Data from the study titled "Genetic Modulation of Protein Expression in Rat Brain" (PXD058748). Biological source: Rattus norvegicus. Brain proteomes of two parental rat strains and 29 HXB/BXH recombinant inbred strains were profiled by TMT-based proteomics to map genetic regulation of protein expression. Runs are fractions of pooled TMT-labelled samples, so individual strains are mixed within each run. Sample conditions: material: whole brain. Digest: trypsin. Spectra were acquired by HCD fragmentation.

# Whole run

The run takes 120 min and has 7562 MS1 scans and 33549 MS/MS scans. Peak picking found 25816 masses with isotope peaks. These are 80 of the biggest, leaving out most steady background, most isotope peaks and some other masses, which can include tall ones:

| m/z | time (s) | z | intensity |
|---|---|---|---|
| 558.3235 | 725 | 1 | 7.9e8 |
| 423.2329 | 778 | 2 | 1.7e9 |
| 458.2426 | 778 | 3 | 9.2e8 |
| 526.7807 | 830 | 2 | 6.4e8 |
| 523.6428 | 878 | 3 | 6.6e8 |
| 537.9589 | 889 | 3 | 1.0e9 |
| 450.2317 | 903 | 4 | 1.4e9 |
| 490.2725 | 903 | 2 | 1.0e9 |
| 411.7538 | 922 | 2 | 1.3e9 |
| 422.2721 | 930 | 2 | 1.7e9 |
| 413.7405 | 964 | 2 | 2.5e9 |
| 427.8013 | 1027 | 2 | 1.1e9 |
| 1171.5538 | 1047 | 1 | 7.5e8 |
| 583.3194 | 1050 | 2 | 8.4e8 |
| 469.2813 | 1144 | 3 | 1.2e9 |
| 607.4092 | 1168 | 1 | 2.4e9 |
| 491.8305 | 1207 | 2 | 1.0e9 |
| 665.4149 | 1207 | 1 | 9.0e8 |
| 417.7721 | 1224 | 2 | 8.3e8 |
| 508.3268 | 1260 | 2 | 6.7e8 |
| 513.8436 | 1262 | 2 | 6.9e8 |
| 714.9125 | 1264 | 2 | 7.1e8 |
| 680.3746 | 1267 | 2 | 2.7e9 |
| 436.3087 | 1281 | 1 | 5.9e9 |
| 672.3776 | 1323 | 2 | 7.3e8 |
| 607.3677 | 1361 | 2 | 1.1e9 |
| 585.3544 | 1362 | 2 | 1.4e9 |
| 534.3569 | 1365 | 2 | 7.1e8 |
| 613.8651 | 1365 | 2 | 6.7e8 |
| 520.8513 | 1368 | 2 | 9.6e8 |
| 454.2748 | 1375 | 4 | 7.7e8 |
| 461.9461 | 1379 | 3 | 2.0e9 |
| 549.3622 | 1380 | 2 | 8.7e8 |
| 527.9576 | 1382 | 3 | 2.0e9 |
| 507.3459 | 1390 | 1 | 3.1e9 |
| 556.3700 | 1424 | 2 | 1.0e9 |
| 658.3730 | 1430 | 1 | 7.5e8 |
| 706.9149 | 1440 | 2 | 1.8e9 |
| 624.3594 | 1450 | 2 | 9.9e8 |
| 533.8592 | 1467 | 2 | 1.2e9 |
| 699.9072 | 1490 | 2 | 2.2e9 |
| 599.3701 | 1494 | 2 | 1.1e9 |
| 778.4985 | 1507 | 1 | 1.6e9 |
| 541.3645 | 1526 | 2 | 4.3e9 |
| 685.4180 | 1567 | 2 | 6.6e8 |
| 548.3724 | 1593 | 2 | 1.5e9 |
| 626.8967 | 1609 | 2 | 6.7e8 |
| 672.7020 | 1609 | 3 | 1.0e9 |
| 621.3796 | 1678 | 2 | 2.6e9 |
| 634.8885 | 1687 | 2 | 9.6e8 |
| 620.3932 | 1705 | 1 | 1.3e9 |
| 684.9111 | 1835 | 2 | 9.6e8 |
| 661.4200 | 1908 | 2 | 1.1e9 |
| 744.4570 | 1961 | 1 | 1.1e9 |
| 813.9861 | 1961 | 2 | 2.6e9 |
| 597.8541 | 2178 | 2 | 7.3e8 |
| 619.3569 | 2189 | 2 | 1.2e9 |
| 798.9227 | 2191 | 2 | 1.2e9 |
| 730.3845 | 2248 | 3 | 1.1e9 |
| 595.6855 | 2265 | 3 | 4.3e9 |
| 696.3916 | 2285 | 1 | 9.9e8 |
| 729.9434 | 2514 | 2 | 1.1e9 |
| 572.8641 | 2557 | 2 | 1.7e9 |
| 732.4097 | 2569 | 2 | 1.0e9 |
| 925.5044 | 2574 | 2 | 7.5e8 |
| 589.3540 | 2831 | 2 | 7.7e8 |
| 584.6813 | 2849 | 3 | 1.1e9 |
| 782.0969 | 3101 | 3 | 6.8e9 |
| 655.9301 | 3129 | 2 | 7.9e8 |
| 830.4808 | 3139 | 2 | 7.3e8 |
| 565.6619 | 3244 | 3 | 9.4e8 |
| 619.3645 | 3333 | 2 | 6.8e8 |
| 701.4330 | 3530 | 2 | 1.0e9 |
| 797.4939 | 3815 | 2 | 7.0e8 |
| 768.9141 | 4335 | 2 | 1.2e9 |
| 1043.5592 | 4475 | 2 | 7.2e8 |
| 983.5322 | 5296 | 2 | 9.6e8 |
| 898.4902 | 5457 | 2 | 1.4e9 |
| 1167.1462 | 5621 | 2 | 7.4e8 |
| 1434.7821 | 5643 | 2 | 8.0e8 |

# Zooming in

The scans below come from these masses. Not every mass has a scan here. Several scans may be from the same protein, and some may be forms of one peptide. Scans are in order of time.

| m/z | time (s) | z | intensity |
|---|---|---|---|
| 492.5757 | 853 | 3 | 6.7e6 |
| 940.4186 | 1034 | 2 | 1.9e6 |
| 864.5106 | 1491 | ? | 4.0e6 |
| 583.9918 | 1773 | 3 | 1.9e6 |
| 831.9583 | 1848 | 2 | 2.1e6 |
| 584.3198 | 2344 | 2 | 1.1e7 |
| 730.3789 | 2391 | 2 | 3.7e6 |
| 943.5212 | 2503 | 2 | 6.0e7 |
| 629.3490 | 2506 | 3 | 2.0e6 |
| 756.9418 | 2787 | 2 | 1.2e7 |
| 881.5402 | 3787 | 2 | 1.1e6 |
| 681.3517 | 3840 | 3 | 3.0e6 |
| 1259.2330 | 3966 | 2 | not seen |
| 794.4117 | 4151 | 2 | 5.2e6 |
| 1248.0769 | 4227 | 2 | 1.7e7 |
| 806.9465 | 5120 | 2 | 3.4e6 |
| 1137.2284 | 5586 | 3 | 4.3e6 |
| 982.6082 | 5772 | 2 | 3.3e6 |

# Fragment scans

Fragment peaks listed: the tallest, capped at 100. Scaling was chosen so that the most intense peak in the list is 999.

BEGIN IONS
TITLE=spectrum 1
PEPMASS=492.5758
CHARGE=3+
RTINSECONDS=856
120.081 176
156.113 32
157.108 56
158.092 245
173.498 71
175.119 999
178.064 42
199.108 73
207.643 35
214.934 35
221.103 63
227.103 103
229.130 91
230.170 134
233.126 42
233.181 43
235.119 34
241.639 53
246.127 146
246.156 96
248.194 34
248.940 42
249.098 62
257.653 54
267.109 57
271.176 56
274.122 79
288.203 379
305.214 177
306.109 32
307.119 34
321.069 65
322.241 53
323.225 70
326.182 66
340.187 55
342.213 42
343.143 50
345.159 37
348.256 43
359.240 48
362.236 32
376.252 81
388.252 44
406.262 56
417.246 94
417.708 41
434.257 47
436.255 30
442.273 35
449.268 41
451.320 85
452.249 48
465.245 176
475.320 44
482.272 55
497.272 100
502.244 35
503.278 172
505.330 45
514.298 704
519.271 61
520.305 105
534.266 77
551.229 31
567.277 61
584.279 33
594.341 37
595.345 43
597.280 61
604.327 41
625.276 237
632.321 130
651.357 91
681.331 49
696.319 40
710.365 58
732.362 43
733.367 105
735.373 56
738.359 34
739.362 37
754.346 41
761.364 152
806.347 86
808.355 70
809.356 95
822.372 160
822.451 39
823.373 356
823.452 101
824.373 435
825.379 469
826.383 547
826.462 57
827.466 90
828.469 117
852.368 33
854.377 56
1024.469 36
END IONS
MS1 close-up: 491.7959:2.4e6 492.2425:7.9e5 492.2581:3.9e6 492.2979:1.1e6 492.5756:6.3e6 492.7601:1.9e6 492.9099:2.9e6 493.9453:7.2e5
Proposed peptide: [TMTpro]-M[Oxidation]DEEHPELR
Probability correct: 0.99
Protein: Secernin-1 (Scrn1, Q6AY84)
Annotated peaks: y1-H2O 157.108, y1-NH3 158.092, y1 175.119, y4^2+ 257.653, y2-NH3 271.176, y2 288.203, whole tag 305.214, y5^2+ 326.182, int(PEL) 340.187, y3 417.246, b1 452.249, y4-NH3 497.272, b2-CH4SO 503.278, y4 514.298, b2 567.277, b3-CH4SO 632.321, y5 651.357, b3 696.319, precursor^2+ 738.359, b4-CH4SO 761.364, y8 1024.469

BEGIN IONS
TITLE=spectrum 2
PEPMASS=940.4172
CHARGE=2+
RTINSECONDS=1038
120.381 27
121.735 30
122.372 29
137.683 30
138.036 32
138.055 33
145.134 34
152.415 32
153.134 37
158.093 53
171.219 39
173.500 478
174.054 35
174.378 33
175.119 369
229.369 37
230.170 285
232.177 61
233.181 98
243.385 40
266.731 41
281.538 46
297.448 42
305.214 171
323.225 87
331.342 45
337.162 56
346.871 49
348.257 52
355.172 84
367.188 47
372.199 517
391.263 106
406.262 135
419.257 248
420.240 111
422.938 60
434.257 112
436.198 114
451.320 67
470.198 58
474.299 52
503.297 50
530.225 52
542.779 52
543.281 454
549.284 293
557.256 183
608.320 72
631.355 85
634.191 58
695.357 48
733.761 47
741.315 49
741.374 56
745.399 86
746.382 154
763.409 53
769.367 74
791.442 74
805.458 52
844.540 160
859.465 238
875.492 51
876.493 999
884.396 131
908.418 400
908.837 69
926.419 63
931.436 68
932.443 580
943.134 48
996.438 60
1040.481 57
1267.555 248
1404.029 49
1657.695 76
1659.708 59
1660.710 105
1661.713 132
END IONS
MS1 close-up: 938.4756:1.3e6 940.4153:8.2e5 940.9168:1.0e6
Proposed peptide: [TMTpro]-EDGYDGVTSTDNM[Oxidation]R
Probability correct: 0.90
Protein: Transmembrane protein 106B (Tmem106b, Q6AYA5)
Annotated peaks: y1-NH3 158.093, y1 175.119, whole tag 305.214, y3-CH4SO 372.199, a1 406.262, b1 434.257, y3 436.198, b2 549.284, a4 741.374, b4 769.367, b5 884.396, precursor-CH4SO^2+ 908.418, y9-CH4SO 932.443, y9 996.438, b7 1040.481, y12-CH4SO 1267.555

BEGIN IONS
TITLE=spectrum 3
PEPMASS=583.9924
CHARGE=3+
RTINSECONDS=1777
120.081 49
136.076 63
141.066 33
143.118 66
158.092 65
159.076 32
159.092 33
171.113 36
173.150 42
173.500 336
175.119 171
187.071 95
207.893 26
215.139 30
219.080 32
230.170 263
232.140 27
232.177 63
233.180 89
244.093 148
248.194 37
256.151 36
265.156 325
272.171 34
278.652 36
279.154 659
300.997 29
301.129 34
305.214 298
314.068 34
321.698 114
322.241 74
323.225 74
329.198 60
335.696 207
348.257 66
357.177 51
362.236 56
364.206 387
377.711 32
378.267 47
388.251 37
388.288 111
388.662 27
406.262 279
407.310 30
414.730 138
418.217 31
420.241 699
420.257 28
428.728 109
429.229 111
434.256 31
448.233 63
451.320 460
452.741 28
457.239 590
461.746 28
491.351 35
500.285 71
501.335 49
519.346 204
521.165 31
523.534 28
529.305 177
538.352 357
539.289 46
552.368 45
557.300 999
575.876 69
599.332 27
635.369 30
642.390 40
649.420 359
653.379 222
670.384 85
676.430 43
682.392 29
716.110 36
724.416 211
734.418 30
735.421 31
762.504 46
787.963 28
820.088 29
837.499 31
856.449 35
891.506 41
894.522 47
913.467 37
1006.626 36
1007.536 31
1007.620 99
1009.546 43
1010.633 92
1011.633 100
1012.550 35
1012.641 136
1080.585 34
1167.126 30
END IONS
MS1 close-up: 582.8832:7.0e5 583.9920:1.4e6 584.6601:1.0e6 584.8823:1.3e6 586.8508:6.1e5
Proposed peptide: [TMTpro]-DHLGEGLADSK[TMTpro]
Probability correct: 0.99
Protein: Kinesin family member 7 (Kif7, A0ABK0LGI9)
Annotated peaks: int(LG-CO) 143.118, int(GE-CO) 159.076, int(LG) 171.113, int(GE) 187.071, int(GEG) 244.093, b2^2+ 279.154, whole tag 305.214, b3^2+ 335.696, int(LGEG) 357.177, b4^2+ 364.206, b1 420.241, b5^2+ 428.728, b5^2+ iso1 429.229, b6-H2O^2+ 448.233, y1 451.320, b6^2+ 457.239, a2 529.305, y2 538.352, b2-H2O 539.289, b2 557.300, y3-H2O 635.369, a3 642.390, y3 653.379, b3 670.384, y4 724.416, y5 837.499, b5 856.449, y6 894.522, b6 913.467, y8 1080.585

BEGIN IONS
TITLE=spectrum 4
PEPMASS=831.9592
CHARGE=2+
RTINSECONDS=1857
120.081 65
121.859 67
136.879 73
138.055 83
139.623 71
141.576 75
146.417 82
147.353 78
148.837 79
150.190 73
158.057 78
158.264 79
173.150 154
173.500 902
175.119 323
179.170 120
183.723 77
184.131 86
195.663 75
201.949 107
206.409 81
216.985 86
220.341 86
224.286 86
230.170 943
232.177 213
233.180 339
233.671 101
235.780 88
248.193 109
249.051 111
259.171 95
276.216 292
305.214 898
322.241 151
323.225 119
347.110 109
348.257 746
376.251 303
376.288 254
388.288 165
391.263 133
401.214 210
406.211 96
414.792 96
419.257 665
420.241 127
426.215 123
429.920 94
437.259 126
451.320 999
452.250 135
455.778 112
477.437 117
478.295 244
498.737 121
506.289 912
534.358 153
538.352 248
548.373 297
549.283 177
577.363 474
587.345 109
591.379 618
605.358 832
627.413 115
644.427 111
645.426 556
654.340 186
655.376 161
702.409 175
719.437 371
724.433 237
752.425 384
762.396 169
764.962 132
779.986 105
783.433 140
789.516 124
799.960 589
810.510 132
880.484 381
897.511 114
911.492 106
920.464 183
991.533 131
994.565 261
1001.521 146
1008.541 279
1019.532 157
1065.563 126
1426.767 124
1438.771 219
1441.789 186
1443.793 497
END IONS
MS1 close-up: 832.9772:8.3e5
Proposed peptide: [TMTpro]-NSVFQQGM[Oxidation]K[TMTpro]
Probability correct: 0.99
Protein: Sodium/potassium-transporting ATPase subunit alpha-2 (Atp1a2, P06686) (or a close relative)
Annotated peaks: F immonium 120.081, whole tag 305.214, a1 391.263, b1 419.257, y1 451.320, a2 478.295, b2 506.289, y2-CH4SO 534.358, a3 577.363, b3-H2O 587.345, y3-CH4SO 591.379, b3 605.358, y3 655.376, y4-CH4SO 719.437, a4 724.433, b4 752.425, y4 783.433, precursor-CH4SO^2+ 799.960, b5 880.484, y5 911.492, y6-CH4SO 994.565, b6 1008.541, b7 1065.563

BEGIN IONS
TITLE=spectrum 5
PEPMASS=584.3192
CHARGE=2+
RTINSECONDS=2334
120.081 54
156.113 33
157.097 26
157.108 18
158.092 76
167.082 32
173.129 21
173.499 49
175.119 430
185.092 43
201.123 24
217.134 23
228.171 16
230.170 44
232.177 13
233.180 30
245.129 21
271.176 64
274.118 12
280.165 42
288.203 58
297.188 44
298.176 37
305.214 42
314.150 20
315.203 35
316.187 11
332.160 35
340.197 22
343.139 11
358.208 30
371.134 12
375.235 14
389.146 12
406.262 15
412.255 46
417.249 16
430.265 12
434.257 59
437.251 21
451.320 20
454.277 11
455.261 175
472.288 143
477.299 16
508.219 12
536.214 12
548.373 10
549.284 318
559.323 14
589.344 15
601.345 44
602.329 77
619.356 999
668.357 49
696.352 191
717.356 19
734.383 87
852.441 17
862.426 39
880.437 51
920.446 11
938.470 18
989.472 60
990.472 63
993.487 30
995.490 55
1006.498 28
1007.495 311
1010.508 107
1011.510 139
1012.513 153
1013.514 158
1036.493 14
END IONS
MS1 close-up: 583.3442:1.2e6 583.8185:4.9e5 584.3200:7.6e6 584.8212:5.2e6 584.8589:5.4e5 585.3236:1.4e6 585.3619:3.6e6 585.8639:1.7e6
Proposed peptide: [TMTpro]-EDFPSLR
Probability correct: 0.99
Protein: T-kininogen 1 (Map1, P01048)
Annotated peaks: F immonium 120.081, int(PS-CO) 157.097, y1-H2O 157.108, y1-NH3 158.092, int(PS-H2O) 167.082, int(SL-CO) 173.129, y1 175.119, int(PS) 185.092, int(SL) 201.123, int(FP-CO) 217.134, int(FP) 245.129, y2-NH3 271.176, int(PSL-H2O) 280.165, y2 288.203, int(PSL) 298.176, whole tag 305.214, int(FPS-H2O) 314.150, int(FPS) 332.160, y3-NH3 358.208, y3 375.235, a1 406.262, b1 434.257, y4-H2O 454.277, y4-NH3 455.261, y4 472.288, b2 549.284, y5-H2O 601.345, y5-NH3 602.329, y5 619.356, a3 668.357, b3 696.352, y6-NH3 717.356, y6 734.383, a5 852.441, b5-H2O 862.426, b5 880.437

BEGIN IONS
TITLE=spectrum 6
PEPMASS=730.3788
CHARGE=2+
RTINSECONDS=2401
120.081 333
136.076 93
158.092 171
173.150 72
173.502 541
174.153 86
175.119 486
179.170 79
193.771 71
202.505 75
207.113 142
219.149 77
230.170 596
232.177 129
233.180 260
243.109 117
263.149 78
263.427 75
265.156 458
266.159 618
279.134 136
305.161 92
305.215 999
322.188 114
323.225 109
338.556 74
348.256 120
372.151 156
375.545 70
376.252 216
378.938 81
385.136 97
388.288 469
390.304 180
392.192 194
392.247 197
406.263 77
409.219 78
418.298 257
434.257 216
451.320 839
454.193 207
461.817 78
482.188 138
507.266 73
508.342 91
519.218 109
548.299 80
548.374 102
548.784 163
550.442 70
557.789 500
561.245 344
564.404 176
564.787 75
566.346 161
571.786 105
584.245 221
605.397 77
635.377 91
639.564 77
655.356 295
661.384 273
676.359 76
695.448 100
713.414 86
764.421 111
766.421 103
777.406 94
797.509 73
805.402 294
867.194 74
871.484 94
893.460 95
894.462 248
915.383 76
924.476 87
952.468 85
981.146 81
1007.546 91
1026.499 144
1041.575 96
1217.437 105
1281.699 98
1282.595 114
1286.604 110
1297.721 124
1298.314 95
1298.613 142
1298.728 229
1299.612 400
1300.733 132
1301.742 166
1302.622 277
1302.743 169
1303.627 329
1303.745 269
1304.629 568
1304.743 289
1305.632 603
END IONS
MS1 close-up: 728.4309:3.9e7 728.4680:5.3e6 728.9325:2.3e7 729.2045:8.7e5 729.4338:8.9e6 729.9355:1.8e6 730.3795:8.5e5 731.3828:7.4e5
Proposed peptide: [TMTpro]-ENQEFVSFR
Probability correct: 0.99
Protein: Glioblastoma amplified sequence (Nipsnap2, Q5RK08)
Annotated peaks: F immonium 120.081, y1-NH3 158.092, y1 175.119, y2-NH3 305.161, whole tag 305.215, y2 322.188, y3-NH3 392.192, a1 406.263, y3 409.219, b1 434.257, b2 548.299, y5 655.356, b3 676.359, a4 777.406, b4 805.402, a5 924.476, b5 952.468, y8 1026.499

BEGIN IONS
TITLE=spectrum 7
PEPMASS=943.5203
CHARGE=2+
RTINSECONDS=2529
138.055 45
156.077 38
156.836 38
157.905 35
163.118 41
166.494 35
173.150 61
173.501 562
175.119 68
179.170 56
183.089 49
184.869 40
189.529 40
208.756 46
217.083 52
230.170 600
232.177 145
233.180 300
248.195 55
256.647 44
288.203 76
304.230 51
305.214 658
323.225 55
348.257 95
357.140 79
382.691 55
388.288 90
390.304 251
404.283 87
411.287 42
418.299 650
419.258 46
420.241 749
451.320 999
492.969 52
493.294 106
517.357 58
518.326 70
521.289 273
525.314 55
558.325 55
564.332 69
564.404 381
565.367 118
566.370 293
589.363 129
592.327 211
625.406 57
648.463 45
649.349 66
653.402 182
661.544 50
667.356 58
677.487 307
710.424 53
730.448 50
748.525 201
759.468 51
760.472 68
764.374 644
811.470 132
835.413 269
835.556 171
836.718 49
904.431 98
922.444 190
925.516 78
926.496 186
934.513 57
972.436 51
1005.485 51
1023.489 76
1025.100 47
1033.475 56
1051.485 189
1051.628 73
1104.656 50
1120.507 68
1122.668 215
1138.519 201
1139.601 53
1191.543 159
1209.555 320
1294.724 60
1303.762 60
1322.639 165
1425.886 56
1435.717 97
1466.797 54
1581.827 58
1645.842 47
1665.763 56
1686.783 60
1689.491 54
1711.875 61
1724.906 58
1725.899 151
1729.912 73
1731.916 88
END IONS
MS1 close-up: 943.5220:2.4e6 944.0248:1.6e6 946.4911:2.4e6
Proposed peptide: [TMTpro]-DTAGDASESALLK[TMTpro]
Probability correct: 0.99
Protein: Sodium/potassium-transporting ATPase subunit alpha-2 (Atp1a2, P06686)
Annotated peaks: int(SE) 217.083, whole tag 305.214, b1 420.241, y1 451.320, a2 493.294, b2 521.289, a3 564.332, y2 564.404, b3 592.327, b4 649.349, y3 677.487, y4 748.525, b5 764.374, b6 835.413, y5 835.556, b7-H2O 904.431, b7 922.444, precursor-H2O^2+ 934.513, a8 1023.489, b8-H2O 1033.475, b8 1051.485, y7 1051.628, y8-H2O 1104.656, b9-H2O 1120.507, y8 1122.668, b9 1138.519, b10-H2O 1191.543, b10 1209.555, y10 1294.724, b11 1322.639, b12 1435.717, y12 1466.797

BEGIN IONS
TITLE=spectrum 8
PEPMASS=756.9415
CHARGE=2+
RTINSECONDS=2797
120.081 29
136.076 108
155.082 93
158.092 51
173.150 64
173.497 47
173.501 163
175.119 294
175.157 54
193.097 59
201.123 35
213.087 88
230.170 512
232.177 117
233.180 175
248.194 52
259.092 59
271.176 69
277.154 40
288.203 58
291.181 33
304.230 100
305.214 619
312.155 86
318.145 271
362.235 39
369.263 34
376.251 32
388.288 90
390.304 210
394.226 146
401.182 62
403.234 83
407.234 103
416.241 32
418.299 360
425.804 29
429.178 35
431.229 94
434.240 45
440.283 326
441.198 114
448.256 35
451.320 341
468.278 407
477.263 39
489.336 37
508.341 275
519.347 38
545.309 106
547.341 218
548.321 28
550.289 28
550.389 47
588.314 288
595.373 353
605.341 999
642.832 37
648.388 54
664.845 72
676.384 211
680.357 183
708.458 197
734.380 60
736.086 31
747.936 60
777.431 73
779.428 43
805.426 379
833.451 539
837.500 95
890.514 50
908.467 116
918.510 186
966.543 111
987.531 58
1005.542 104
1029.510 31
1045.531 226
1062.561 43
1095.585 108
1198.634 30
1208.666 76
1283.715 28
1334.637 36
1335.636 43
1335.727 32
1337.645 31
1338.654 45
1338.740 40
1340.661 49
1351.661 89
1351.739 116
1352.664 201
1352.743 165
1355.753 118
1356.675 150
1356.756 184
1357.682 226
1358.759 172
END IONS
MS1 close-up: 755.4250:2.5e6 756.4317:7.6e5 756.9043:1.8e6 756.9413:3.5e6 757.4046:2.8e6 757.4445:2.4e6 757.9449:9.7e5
Proposed peptide: [TMTpro]-LEEELSGK[TMTpro]
Probability correct: 0.99
Protein: Nuclear pore complex protein Nup85 (Nup85, Q4QQS8)
Annotated peaks: whole tag 305.214, a1 390.304, b1 418.299, y1 451.320, y2 508.341, a2 519.347, b2 547.341, y3 595.373, a3 648.388, b3 676.384, y4 708.458, precursor-H2O^2+ 747.936, a4 777.431, b4 805.426, y5 837.500, a5 890.514, b5 918.510, y6 966.543, b6-H2O 987.531, b6 1005.542, b7 1062.561, y7 1095.585

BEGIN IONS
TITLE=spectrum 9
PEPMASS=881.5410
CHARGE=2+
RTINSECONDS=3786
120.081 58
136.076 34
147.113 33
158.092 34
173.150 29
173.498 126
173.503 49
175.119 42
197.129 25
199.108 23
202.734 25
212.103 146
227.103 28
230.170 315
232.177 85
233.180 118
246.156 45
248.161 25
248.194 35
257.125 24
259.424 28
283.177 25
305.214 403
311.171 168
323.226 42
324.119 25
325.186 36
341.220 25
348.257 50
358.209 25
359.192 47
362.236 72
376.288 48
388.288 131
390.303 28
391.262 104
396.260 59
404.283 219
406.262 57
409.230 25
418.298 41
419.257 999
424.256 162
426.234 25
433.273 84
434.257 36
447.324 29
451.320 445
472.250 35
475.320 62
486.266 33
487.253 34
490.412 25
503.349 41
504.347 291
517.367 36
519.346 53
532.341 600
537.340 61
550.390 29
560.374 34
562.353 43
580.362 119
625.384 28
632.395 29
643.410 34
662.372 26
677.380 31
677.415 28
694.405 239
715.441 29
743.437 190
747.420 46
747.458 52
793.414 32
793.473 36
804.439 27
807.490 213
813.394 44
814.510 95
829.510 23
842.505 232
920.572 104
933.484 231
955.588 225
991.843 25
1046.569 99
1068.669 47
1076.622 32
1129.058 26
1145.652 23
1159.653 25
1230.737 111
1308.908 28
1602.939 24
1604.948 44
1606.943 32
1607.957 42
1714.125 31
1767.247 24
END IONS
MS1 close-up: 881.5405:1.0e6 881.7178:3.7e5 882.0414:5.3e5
Proposed peptide: [TMTpro]-NLPNVIINEK[TMTpro]
Probability correct: 0.99
Protein: UTP14A small subunit processome component (Utp14a, A0A8I6AJ81)
Annotated peaks: int(PN) 212.103, whole tag 305.214, int(PNV) 311.171, int(LPN) 325.186, int(IIN) 341.220, a1 391.262, b1 419.257, int(LPNV) 424.256, y1 451.320, a2 504.347, b2 532.341, int(PNVII) 537.340, y2-H2O 562.353, y2 580.362, y3-NH3 677.380, y3 694.405, a4 715.441, b4 743.437, y4 807.490, a5 814.510, b5 842.505, y5 920.572, b6 955.588, b7 1068.669, y8 1230.737

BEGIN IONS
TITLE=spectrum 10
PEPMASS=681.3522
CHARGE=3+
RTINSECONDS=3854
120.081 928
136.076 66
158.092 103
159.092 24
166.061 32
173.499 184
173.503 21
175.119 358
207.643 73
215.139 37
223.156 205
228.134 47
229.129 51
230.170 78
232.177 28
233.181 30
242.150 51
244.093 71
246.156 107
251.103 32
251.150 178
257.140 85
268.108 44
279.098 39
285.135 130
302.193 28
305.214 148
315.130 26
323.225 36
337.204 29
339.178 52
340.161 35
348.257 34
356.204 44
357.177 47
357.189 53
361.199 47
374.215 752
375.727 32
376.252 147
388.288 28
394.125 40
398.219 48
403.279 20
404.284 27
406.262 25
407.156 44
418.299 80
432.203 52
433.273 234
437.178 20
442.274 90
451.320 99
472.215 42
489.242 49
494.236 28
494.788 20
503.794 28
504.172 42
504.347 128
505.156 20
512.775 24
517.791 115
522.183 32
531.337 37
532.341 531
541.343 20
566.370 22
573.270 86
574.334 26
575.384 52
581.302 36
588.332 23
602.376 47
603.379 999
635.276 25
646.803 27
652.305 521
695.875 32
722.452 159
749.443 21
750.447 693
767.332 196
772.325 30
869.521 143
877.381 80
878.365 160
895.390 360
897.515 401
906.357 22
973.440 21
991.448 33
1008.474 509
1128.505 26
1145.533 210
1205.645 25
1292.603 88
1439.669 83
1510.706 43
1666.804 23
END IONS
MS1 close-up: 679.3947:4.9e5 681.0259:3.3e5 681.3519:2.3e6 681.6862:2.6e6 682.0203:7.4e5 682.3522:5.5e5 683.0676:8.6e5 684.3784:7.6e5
Proposed peptide: [TMTpro]-AGVAFFHLQDYDQAR
Probability correct: 0.99
Protein: Tetratricopeptide repeat protein 9C (Ttc9c, Q6P5P3)
Annotated peaks: F immonium 120.081, Y immonium 136.076, y1-NH3 158.092, y1 175.119, int(HL-CO) 223.156, int(GVA) 228.134, y2-NH3 229.129, int(LQ) 242.150, int(QD) 244.093, y2 246.156, int(DY-CO) 251.103, int(HL) 251.150, int(FH-CO) 257.140, int(DY) 279.098, int(FH) 285.135, whole tag 305.214, int(DQA) 315.130, a1 348.257, y3-H2O 356.204, int(LQD) 357.177, y3-NH3 357.189, y3 374.215, b1 376.252, int(DYD) 394.125, int(FHL) 398.219, int(QDY) 407.156, int(FFH) 432.203, b2 433.273, y4-NH3 472.215, y4 489.242, int(HLQD) 494.236, a3 504.347, b7^2+ 517.791, int(QDYD) 522.183, b3 532.341, y9^2+ 573.270, b8^2+ 574.334, a4 575.384, b4 603.379, y5-NH3 635.276, y10^2+ 646.803, y5 652.305, b10^2+ 695.875, a5 722.452, b5 750.447, y6 767.332, a6 869.521, y7-H2O 877.381, y7-NH3 878.365, y7 895.390, b6 897.515, y8-NH3 991.448, y8 1008.474, y9-NH3 1128.505, y9 1145.533, y10 1292.603, y11 1439.669, y12 1510.706, y14 1666.804

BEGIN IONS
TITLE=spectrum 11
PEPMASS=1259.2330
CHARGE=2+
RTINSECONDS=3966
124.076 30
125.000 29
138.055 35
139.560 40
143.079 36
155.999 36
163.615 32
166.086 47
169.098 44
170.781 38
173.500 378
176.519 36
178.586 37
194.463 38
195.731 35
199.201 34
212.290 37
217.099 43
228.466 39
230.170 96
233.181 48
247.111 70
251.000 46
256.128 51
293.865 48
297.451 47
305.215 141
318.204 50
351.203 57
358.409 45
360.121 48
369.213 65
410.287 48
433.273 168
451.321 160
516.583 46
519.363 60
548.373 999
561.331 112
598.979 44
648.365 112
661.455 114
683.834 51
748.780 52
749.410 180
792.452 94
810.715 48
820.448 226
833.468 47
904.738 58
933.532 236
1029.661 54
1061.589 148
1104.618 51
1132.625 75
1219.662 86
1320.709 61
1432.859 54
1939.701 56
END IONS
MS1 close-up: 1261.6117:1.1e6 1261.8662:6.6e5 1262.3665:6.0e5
Proposed peptide: [TMTpro]-QQSTALQASTPAPASLLPK[TMTpro]
Probability correct: 0.99
Protein: Zinc finger protein 592 (Predicted) (Zfp592, A6JCE7)
Annotated peaks: int(PA) 169.098, int(PAS) 256.128, whole tag 305.215, int(PASL) 369.213, b1 433.273, y1 451.321, y2 548.373, b2 561.331, b3 648.365, y3 661.455, b4 749.410, a5 792.452, b5 820.448, b6 933.532, y7 1029.661, b7 1061.589, b8 1132.625, b9 1219.662, b10 1320.709

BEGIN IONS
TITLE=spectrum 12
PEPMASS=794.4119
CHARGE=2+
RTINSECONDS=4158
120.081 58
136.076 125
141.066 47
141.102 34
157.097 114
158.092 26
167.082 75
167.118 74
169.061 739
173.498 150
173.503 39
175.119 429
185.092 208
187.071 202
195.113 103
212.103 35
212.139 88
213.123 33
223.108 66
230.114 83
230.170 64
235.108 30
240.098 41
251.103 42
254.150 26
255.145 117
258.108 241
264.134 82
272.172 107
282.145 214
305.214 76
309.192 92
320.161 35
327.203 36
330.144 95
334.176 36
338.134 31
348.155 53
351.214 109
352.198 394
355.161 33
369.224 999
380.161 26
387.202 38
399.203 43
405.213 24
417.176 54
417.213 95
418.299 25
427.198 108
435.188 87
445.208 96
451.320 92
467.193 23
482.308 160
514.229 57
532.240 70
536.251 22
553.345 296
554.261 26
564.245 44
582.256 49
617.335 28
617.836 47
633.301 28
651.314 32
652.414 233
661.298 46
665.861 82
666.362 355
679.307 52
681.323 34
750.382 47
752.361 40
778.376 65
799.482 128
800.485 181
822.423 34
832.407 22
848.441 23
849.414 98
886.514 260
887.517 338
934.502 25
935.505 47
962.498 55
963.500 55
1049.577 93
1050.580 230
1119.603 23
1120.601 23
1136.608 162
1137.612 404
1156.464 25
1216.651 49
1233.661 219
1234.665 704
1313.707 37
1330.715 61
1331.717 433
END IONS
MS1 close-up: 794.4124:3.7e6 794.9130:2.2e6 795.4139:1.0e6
Proposed peptide: [Acetyl]-SGAPPSYSFVALPPR
Probability correct: 0.99
Protein: Secernin-1 (Scrn1, Q6AY84)
Annotated peaks: F immonium 120.081, Y immonium 136.076, int(PS-CO) 157.097, y1-NH3 158.092, int(PS-H2O) 167.082, int(PP-CO) 167.118, b2-H2O 169.061, y1 175.119, int(PS) 185.092, b2 187.071, int(PP) 195.113, int(SY-CO) 223.108, a3 230.114, int(SF) 235.108, b3-H2O 240.098, int(SY) 251.103, y2-NH3 255.145, b3 258.108, int(PPS-H2O) 264.134, y2 272.172, int(PPS) 282.145, int(PSY-H2O) 330.144, int(SFV) 334.176, int(SYS) 338.134, int(PSY) 348.155, y3-H2O 351.214, y3-NH3 352.198, b4 355.161, y3 369.224, int(SFVA) 405.213, int(PSYS) 435.188, int(PPSY) 445.208, y4 482.308, int(PPSYS) 532.240, y5 553.345, int(PSYSF) 582.256, y11^2+ 617.335, y6 652.414, y12^2+ 665.861, int(PPSYSF) 679.307, int(PSYSFV) 681.323, y7 799.482, y8 886.514, y9 1049.577, y10 1136.608, y11 1233.661, y12 1330.715

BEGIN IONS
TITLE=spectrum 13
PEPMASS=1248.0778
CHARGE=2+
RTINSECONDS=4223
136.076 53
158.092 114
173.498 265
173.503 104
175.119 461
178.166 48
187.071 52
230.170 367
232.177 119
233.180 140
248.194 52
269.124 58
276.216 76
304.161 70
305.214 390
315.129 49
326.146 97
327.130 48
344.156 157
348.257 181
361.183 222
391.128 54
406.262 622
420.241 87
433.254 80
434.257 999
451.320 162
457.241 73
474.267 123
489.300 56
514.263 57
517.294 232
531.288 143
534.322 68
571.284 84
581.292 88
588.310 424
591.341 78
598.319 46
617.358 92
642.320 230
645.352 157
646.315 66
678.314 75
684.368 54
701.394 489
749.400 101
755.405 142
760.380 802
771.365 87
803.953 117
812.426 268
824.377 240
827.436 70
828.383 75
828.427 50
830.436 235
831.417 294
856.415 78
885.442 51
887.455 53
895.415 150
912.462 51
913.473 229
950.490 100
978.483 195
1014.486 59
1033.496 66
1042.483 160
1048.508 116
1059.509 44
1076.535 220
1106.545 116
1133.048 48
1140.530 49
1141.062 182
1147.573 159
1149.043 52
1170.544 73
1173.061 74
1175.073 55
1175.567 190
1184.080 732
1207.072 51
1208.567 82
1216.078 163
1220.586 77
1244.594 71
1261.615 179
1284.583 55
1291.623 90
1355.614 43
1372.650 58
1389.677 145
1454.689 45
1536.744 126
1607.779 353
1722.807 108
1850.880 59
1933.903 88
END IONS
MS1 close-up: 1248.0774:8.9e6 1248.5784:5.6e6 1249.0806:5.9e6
Proposed peptide: [TMTpro]-EM[Oxidation]QDAFQNAYM[Oxidation]ELGGLGER
Probability correct: 0.99
Protein: Sodium/potassium-transporting ATPase subunit alpha-2 (Atp1a2, P06686)
Annotated peaks: Y immonium 136.076, y1-NH3 158.092, y1 175.119, y2 304.161, whole tag 305.214, int(QDA) 315.129, y3-NH3 344.156, y3 361.183, int(M[Oxidation]QD) 391.128, a1 406.262, b1 434.257, y4-NH3 457.241, y4 474.267, y5-NH3 514.263, b2-CH4SO 517.294, y5 531.288, y6-NH3 571.284, b2 581.292, y6 588.310, b3-CH4SO 645.352, y7-NH3 684.368, y7 701.394, b4-CH4SO 760.380, y8-H2O 812.426, b4 824.377, y8 830.436, b5-CH4SO 831.417, b5 895.415, y9-CH4SO 913.473, b6-CH4SO 978.483, a6 1014.486, b6 1042.483, y10-CH4SO 1076.535, b7-CH4SO 1106.545, y10 1140.530, y11-CH4SO 1147.573, b7 1170.544, precursor-CH4SO^2+ 1216.078, b8-CH4SO 1220.586, y12-CH4SO 1261.615, b8 1284.583, b9-CH4SO 1291.623, b9 1355.614, y13-CH4SO 1389.677, b10-CH4SO 1454.689, y14-CH4SO 1536.744, y15-CH4SO 1607.779, y16-CH4SO 1722.807

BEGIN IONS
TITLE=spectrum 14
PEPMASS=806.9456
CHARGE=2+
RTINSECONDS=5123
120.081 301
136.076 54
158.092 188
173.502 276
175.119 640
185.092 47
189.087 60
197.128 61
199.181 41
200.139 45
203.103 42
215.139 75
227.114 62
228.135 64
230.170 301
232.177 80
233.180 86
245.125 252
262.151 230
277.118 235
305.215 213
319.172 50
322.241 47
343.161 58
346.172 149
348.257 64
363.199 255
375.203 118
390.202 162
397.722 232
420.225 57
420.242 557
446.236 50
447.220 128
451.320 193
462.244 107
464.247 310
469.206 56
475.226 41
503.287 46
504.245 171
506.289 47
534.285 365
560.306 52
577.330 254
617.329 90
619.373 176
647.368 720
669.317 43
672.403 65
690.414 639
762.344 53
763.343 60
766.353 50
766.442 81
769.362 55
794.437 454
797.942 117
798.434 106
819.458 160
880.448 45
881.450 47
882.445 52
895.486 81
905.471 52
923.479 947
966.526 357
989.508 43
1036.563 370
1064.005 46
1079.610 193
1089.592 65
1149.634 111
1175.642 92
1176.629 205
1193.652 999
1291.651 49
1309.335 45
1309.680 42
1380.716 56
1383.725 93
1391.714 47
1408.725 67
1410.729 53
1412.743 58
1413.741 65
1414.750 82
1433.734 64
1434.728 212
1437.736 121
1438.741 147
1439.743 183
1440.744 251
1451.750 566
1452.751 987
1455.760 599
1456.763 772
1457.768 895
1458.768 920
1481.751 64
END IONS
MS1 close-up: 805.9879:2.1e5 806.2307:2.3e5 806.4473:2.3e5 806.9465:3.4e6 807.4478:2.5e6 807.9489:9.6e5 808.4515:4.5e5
Proposed peptide: [TMTpro]-DNLFEIITTSR
Probability correct: 0.99
Protein: RCG43087, isoform CRA_a (Plekha2, A6IW22)
Annotated peaks: F immonium 120.081, y1-NH3 158.092, y1 175.119, int(TT-H2O) 185.092, int(TS) 189.087, int(IT-H2O) 197.128, int(NL-CO) 200.139, int(TT) 203.103, int(IT) 215.139, int(NL) 228.135, y2-NH3 245.125, y2 262.151, int(FE) 277.118, whole tag 305.215, y3-NH3 346.172, y3 363.199, int(NLF) 375.203, int(LFE) 390.202, b1 420.242, y4-H2O 446.236, y4-NH3 447.220, y4 464.247, int(LFEI) 503.287, int(NLFE) 504.245, a2 506.289, b2 534.285, y5-NH3 560.306, y5 577.330, a3 619.373, b3 647.368, y6-H2O 672.403, y6 690.414, a4 766.442, b4 794.437, precursor-H2O^2+ 797.942, precursor-NH3^2+ 798.434, y7 819.458, a5 895.486, b5-H2O 905.471, b5 923.479, y8 966.526, b6 1036.563, y9 1079.610, y10-H2O 1175.642, y10-NH3 1176.629, y10 1193.652

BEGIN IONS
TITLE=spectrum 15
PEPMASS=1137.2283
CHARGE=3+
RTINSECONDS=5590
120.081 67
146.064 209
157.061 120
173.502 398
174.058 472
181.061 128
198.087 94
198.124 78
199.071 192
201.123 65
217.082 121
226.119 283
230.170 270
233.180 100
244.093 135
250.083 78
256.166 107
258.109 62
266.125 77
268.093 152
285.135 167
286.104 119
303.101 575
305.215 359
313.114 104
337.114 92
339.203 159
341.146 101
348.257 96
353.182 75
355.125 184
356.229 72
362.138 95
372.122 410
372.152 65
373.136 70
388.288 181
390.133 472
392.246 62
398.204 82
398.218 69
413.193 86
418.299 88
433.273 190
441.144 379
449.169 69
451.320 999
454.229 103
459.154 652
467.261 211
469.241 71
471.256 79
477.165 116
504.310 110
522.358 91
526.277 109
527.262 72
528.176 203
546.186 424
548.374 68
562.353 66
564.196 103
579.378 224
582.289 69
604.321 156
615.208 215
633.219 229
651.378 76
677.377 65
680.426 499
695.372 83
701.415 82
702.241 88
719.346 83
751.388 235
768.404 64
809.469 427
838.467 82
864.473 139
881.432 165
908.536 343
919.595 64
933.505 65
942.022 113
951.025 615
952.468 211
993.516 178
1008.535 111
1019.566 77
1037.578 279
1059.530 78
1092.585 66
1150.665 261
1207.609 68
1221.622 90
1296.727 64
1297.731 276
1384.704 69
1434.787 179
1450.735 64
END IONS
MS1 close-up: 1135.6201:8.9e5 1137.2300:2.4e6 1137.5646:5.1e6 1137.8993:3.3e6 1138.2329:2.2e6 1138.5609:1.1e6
Proposed peptide: [Acetyl]-MESSSSSSGSALAAVDPQLQHFIEVETQK[TMTpro]
Probability correct: 0.99
Protein: Mitochondrial import inner membrane translocase subunit Tim8 A (Timm8a, Q9WVA1)
Annotated peaks: F immonium 120.081, a1 146.064, b1 174.058, int(PQ-CO) 198.124, int(ES-H2O) 199.071, int(ES) 217.082, int(PQ) 226.119, int(ALA) 256.166, int(QH) 266.125, int(HF) 285.135, b2 303.101, whole tag 305.215, int(PQL) 339.203, int(DPQ) 341.146, a3 362.138, b3-H2O 372.122, b3 390.133, int(HFI) 398.218, int(QHF) 413.193, a4 449.169, y1 451.320, int(DPQL) 454.229, b4-H2O 459.154, int(PQLQ) 467.261, b4 477.165, int(LQHF) 526.277, int(HFIE) 527.262, b5-H2O 546.186, y2-NH3 562.353, b5 564.196, y2 579.378, int(PQLQH) 604.321, b6-H2O 633.219, y3 680.426, int(PQLQHF) 751.388, y4 809.469, y11^2+ 838.467, y5 908.536, y13-H2O^2+ 942.022, y13^2+ 951.025, y14^2+ 1008.535, y6-H2O 1019.566, y6 1037.578, y7 1150.665, y8 1297.731, y9 1434.787

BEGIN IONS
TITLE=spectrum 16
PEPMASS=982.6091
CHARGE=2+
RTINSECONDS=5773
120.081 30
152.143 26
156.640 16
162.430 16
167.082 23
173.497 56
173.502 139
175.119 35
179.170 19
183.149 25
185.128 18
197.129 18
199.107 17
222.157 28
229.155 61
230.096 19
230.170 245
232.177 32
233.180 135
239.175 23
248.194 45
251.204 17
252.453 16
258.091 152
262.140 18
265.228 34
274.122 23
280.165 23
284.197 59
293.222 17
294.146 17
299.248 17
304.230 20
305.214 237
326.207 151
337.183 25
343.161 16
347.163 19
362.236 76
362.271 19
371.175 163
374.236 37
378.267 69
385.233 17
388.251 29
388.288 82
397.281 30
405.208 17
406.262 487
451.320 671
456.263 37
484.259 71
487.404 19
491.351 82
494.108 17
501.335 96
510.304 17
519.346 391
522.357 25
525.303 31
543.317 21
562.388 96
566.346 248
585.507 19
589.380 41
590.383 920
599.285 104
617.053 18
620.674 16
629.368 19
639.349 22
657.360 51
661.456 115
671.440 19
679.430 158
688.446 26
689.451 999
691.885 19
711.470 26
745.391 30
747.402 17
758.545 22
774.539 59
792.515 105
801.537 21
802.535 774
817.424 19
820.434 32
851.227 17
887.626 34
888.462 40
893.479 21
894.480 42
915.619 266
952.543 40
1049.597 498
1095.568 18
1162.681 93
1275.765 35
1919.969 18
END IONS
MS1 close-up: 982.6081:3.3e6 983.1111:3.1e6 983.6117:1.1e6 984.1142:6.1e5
Proposed peptide: [TMTpro]-TIAVLLPC[Carbamidomethyl]LLDK[TMTpro]
Probability correct: 0.99
Protein: Ecm29 proteasome adaptor and scaffold (Ecpas, A0A8I6A123)
Annotated peaks: int(IA) 185.128, int(PC[Carbamidomethyl]-CO) 230.096, int(PC[Carbamidomethyl]) 258.091, int(C[Carbamidomethyl]L) 274.122, int(IAV) 284.197, whole tag 305.214, int(LPC[Carbamidomethyl]) 371.175, a1 378.267, int(IAVL) 397.281, b1 406.262, y1 451.320, int(LLPC[Carbamidomethyl]) 484.259, a2 491.351, b2-H2O 501.335, b2 519.346, y6^2+ 525.303, a3 562.388, y2 566.346, b3 590.383, int(PC[Carbamidomethyl]LLD) 599.285, a4 661.456, b4-H2O 671.440, y3 679.430, b4 689.451, a5 774.539, y4 792.515, b5 802.535, a6 887.626, b6 915.619, y5 952.543, y6 1049.597, y7 1162.681, y8 1275.765

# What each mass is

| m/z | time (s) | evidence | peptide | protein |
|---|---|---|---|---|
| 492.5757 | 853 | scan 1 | [TMTpro]-M[Oxidation]DEEHPELR | Scrn1 |
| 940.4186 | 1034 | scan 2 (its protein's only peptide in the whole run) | [TMTpro]-EDGYDGVTSTDNM[Oxidation]R | Tmem106b (rests on one peptide) |
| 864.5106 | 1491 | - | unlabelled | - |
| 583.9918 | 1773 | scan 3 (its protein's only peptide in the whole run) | [TMTpro]-DHLGEGLADSK[TMTpro] | Kif7 (rests on one peptide) |
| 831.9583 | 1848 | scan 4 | [TMTpro]-NSVFQQGM[Oxidation]K[TMTpro] | Atp1a2 (or a close relative) |
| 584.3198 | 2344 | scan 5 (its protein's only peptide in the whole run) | [TMTpro]-EDFPSLR | Map1 (rests on one peptide) |
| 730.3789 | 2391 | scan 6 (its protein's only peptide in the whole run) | [TMTpro]-ENQEFVSFR | Nipsnap2 (rests on one peptide) |
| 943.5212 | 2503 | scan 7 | [TMTpro]-DTAGDASESALLK[TMTpro] | Atp1a2 |
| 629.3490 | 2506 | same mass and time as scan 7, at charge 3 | [TMTpro]-DTAGDASESALLK[TMTpro] | Atp1a2 |
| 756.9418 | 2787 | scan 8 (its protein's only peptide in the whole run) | [TMTpro]-LEEELSGK[TMTpro] | Nup85 (rests on one peptide) |
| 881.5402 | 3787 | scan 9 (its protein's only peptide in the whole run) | [TMTpro]-NLPNVIINEK[TMTpro] | Utp14a (rests on one peptide) |
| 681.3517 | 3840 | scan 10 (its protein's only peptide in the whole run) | [TMTpro]-AGVAFFHLQDYDQAR | Ttc9c (rests on one peptide) |
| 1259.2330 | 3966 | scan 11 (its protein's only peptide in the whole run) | [TMTpro]-QQSTALQASTPAPASLLPK[TMTpro] | Zfp592 (rests on one peptide) |
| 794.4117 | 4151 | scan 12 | [Acetyl]-SGAPPSYSFVALPPR | Scrn1 |
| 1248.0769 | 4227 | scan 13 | [TMTpro]-EM[Oxidation]QDAFQNAYM[Oxidation]ELGGLGER | Atp1a2 |
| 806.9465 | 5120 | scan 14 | [TMTpro]-DNLFEIITTSR | Plekha2 |
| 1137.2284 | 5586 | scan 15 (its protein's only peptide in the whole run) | [Acetyl]-MESSSSSSGSALAAVDPQLQHFIEVETQK[TMTpro] | Timm8a (rests on one peptide) |
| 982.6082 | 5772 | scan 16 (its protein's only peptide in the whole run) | [TMTpro]-TIAVLLPC[Carbamidomethyl]LLDK[TMTpro] | Ecpas (rests on one peptide) |

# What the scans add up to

- Scans 1 and 12: 2 peptides of Secernin-1 (Scrn1, Q6AY84). These scans cover residues 2-16 and 197-205 of its 414 residues.
- Scans 4, 7 and 13: 3 peptides of Sodium/potassium-transporting ATPase subunit alpha-2 (Atp1a2, P06686). These scans cover residues 444-456, 530-548 and 939-947 of its 1020 residues. 1 of the peptides could also come from a close relative.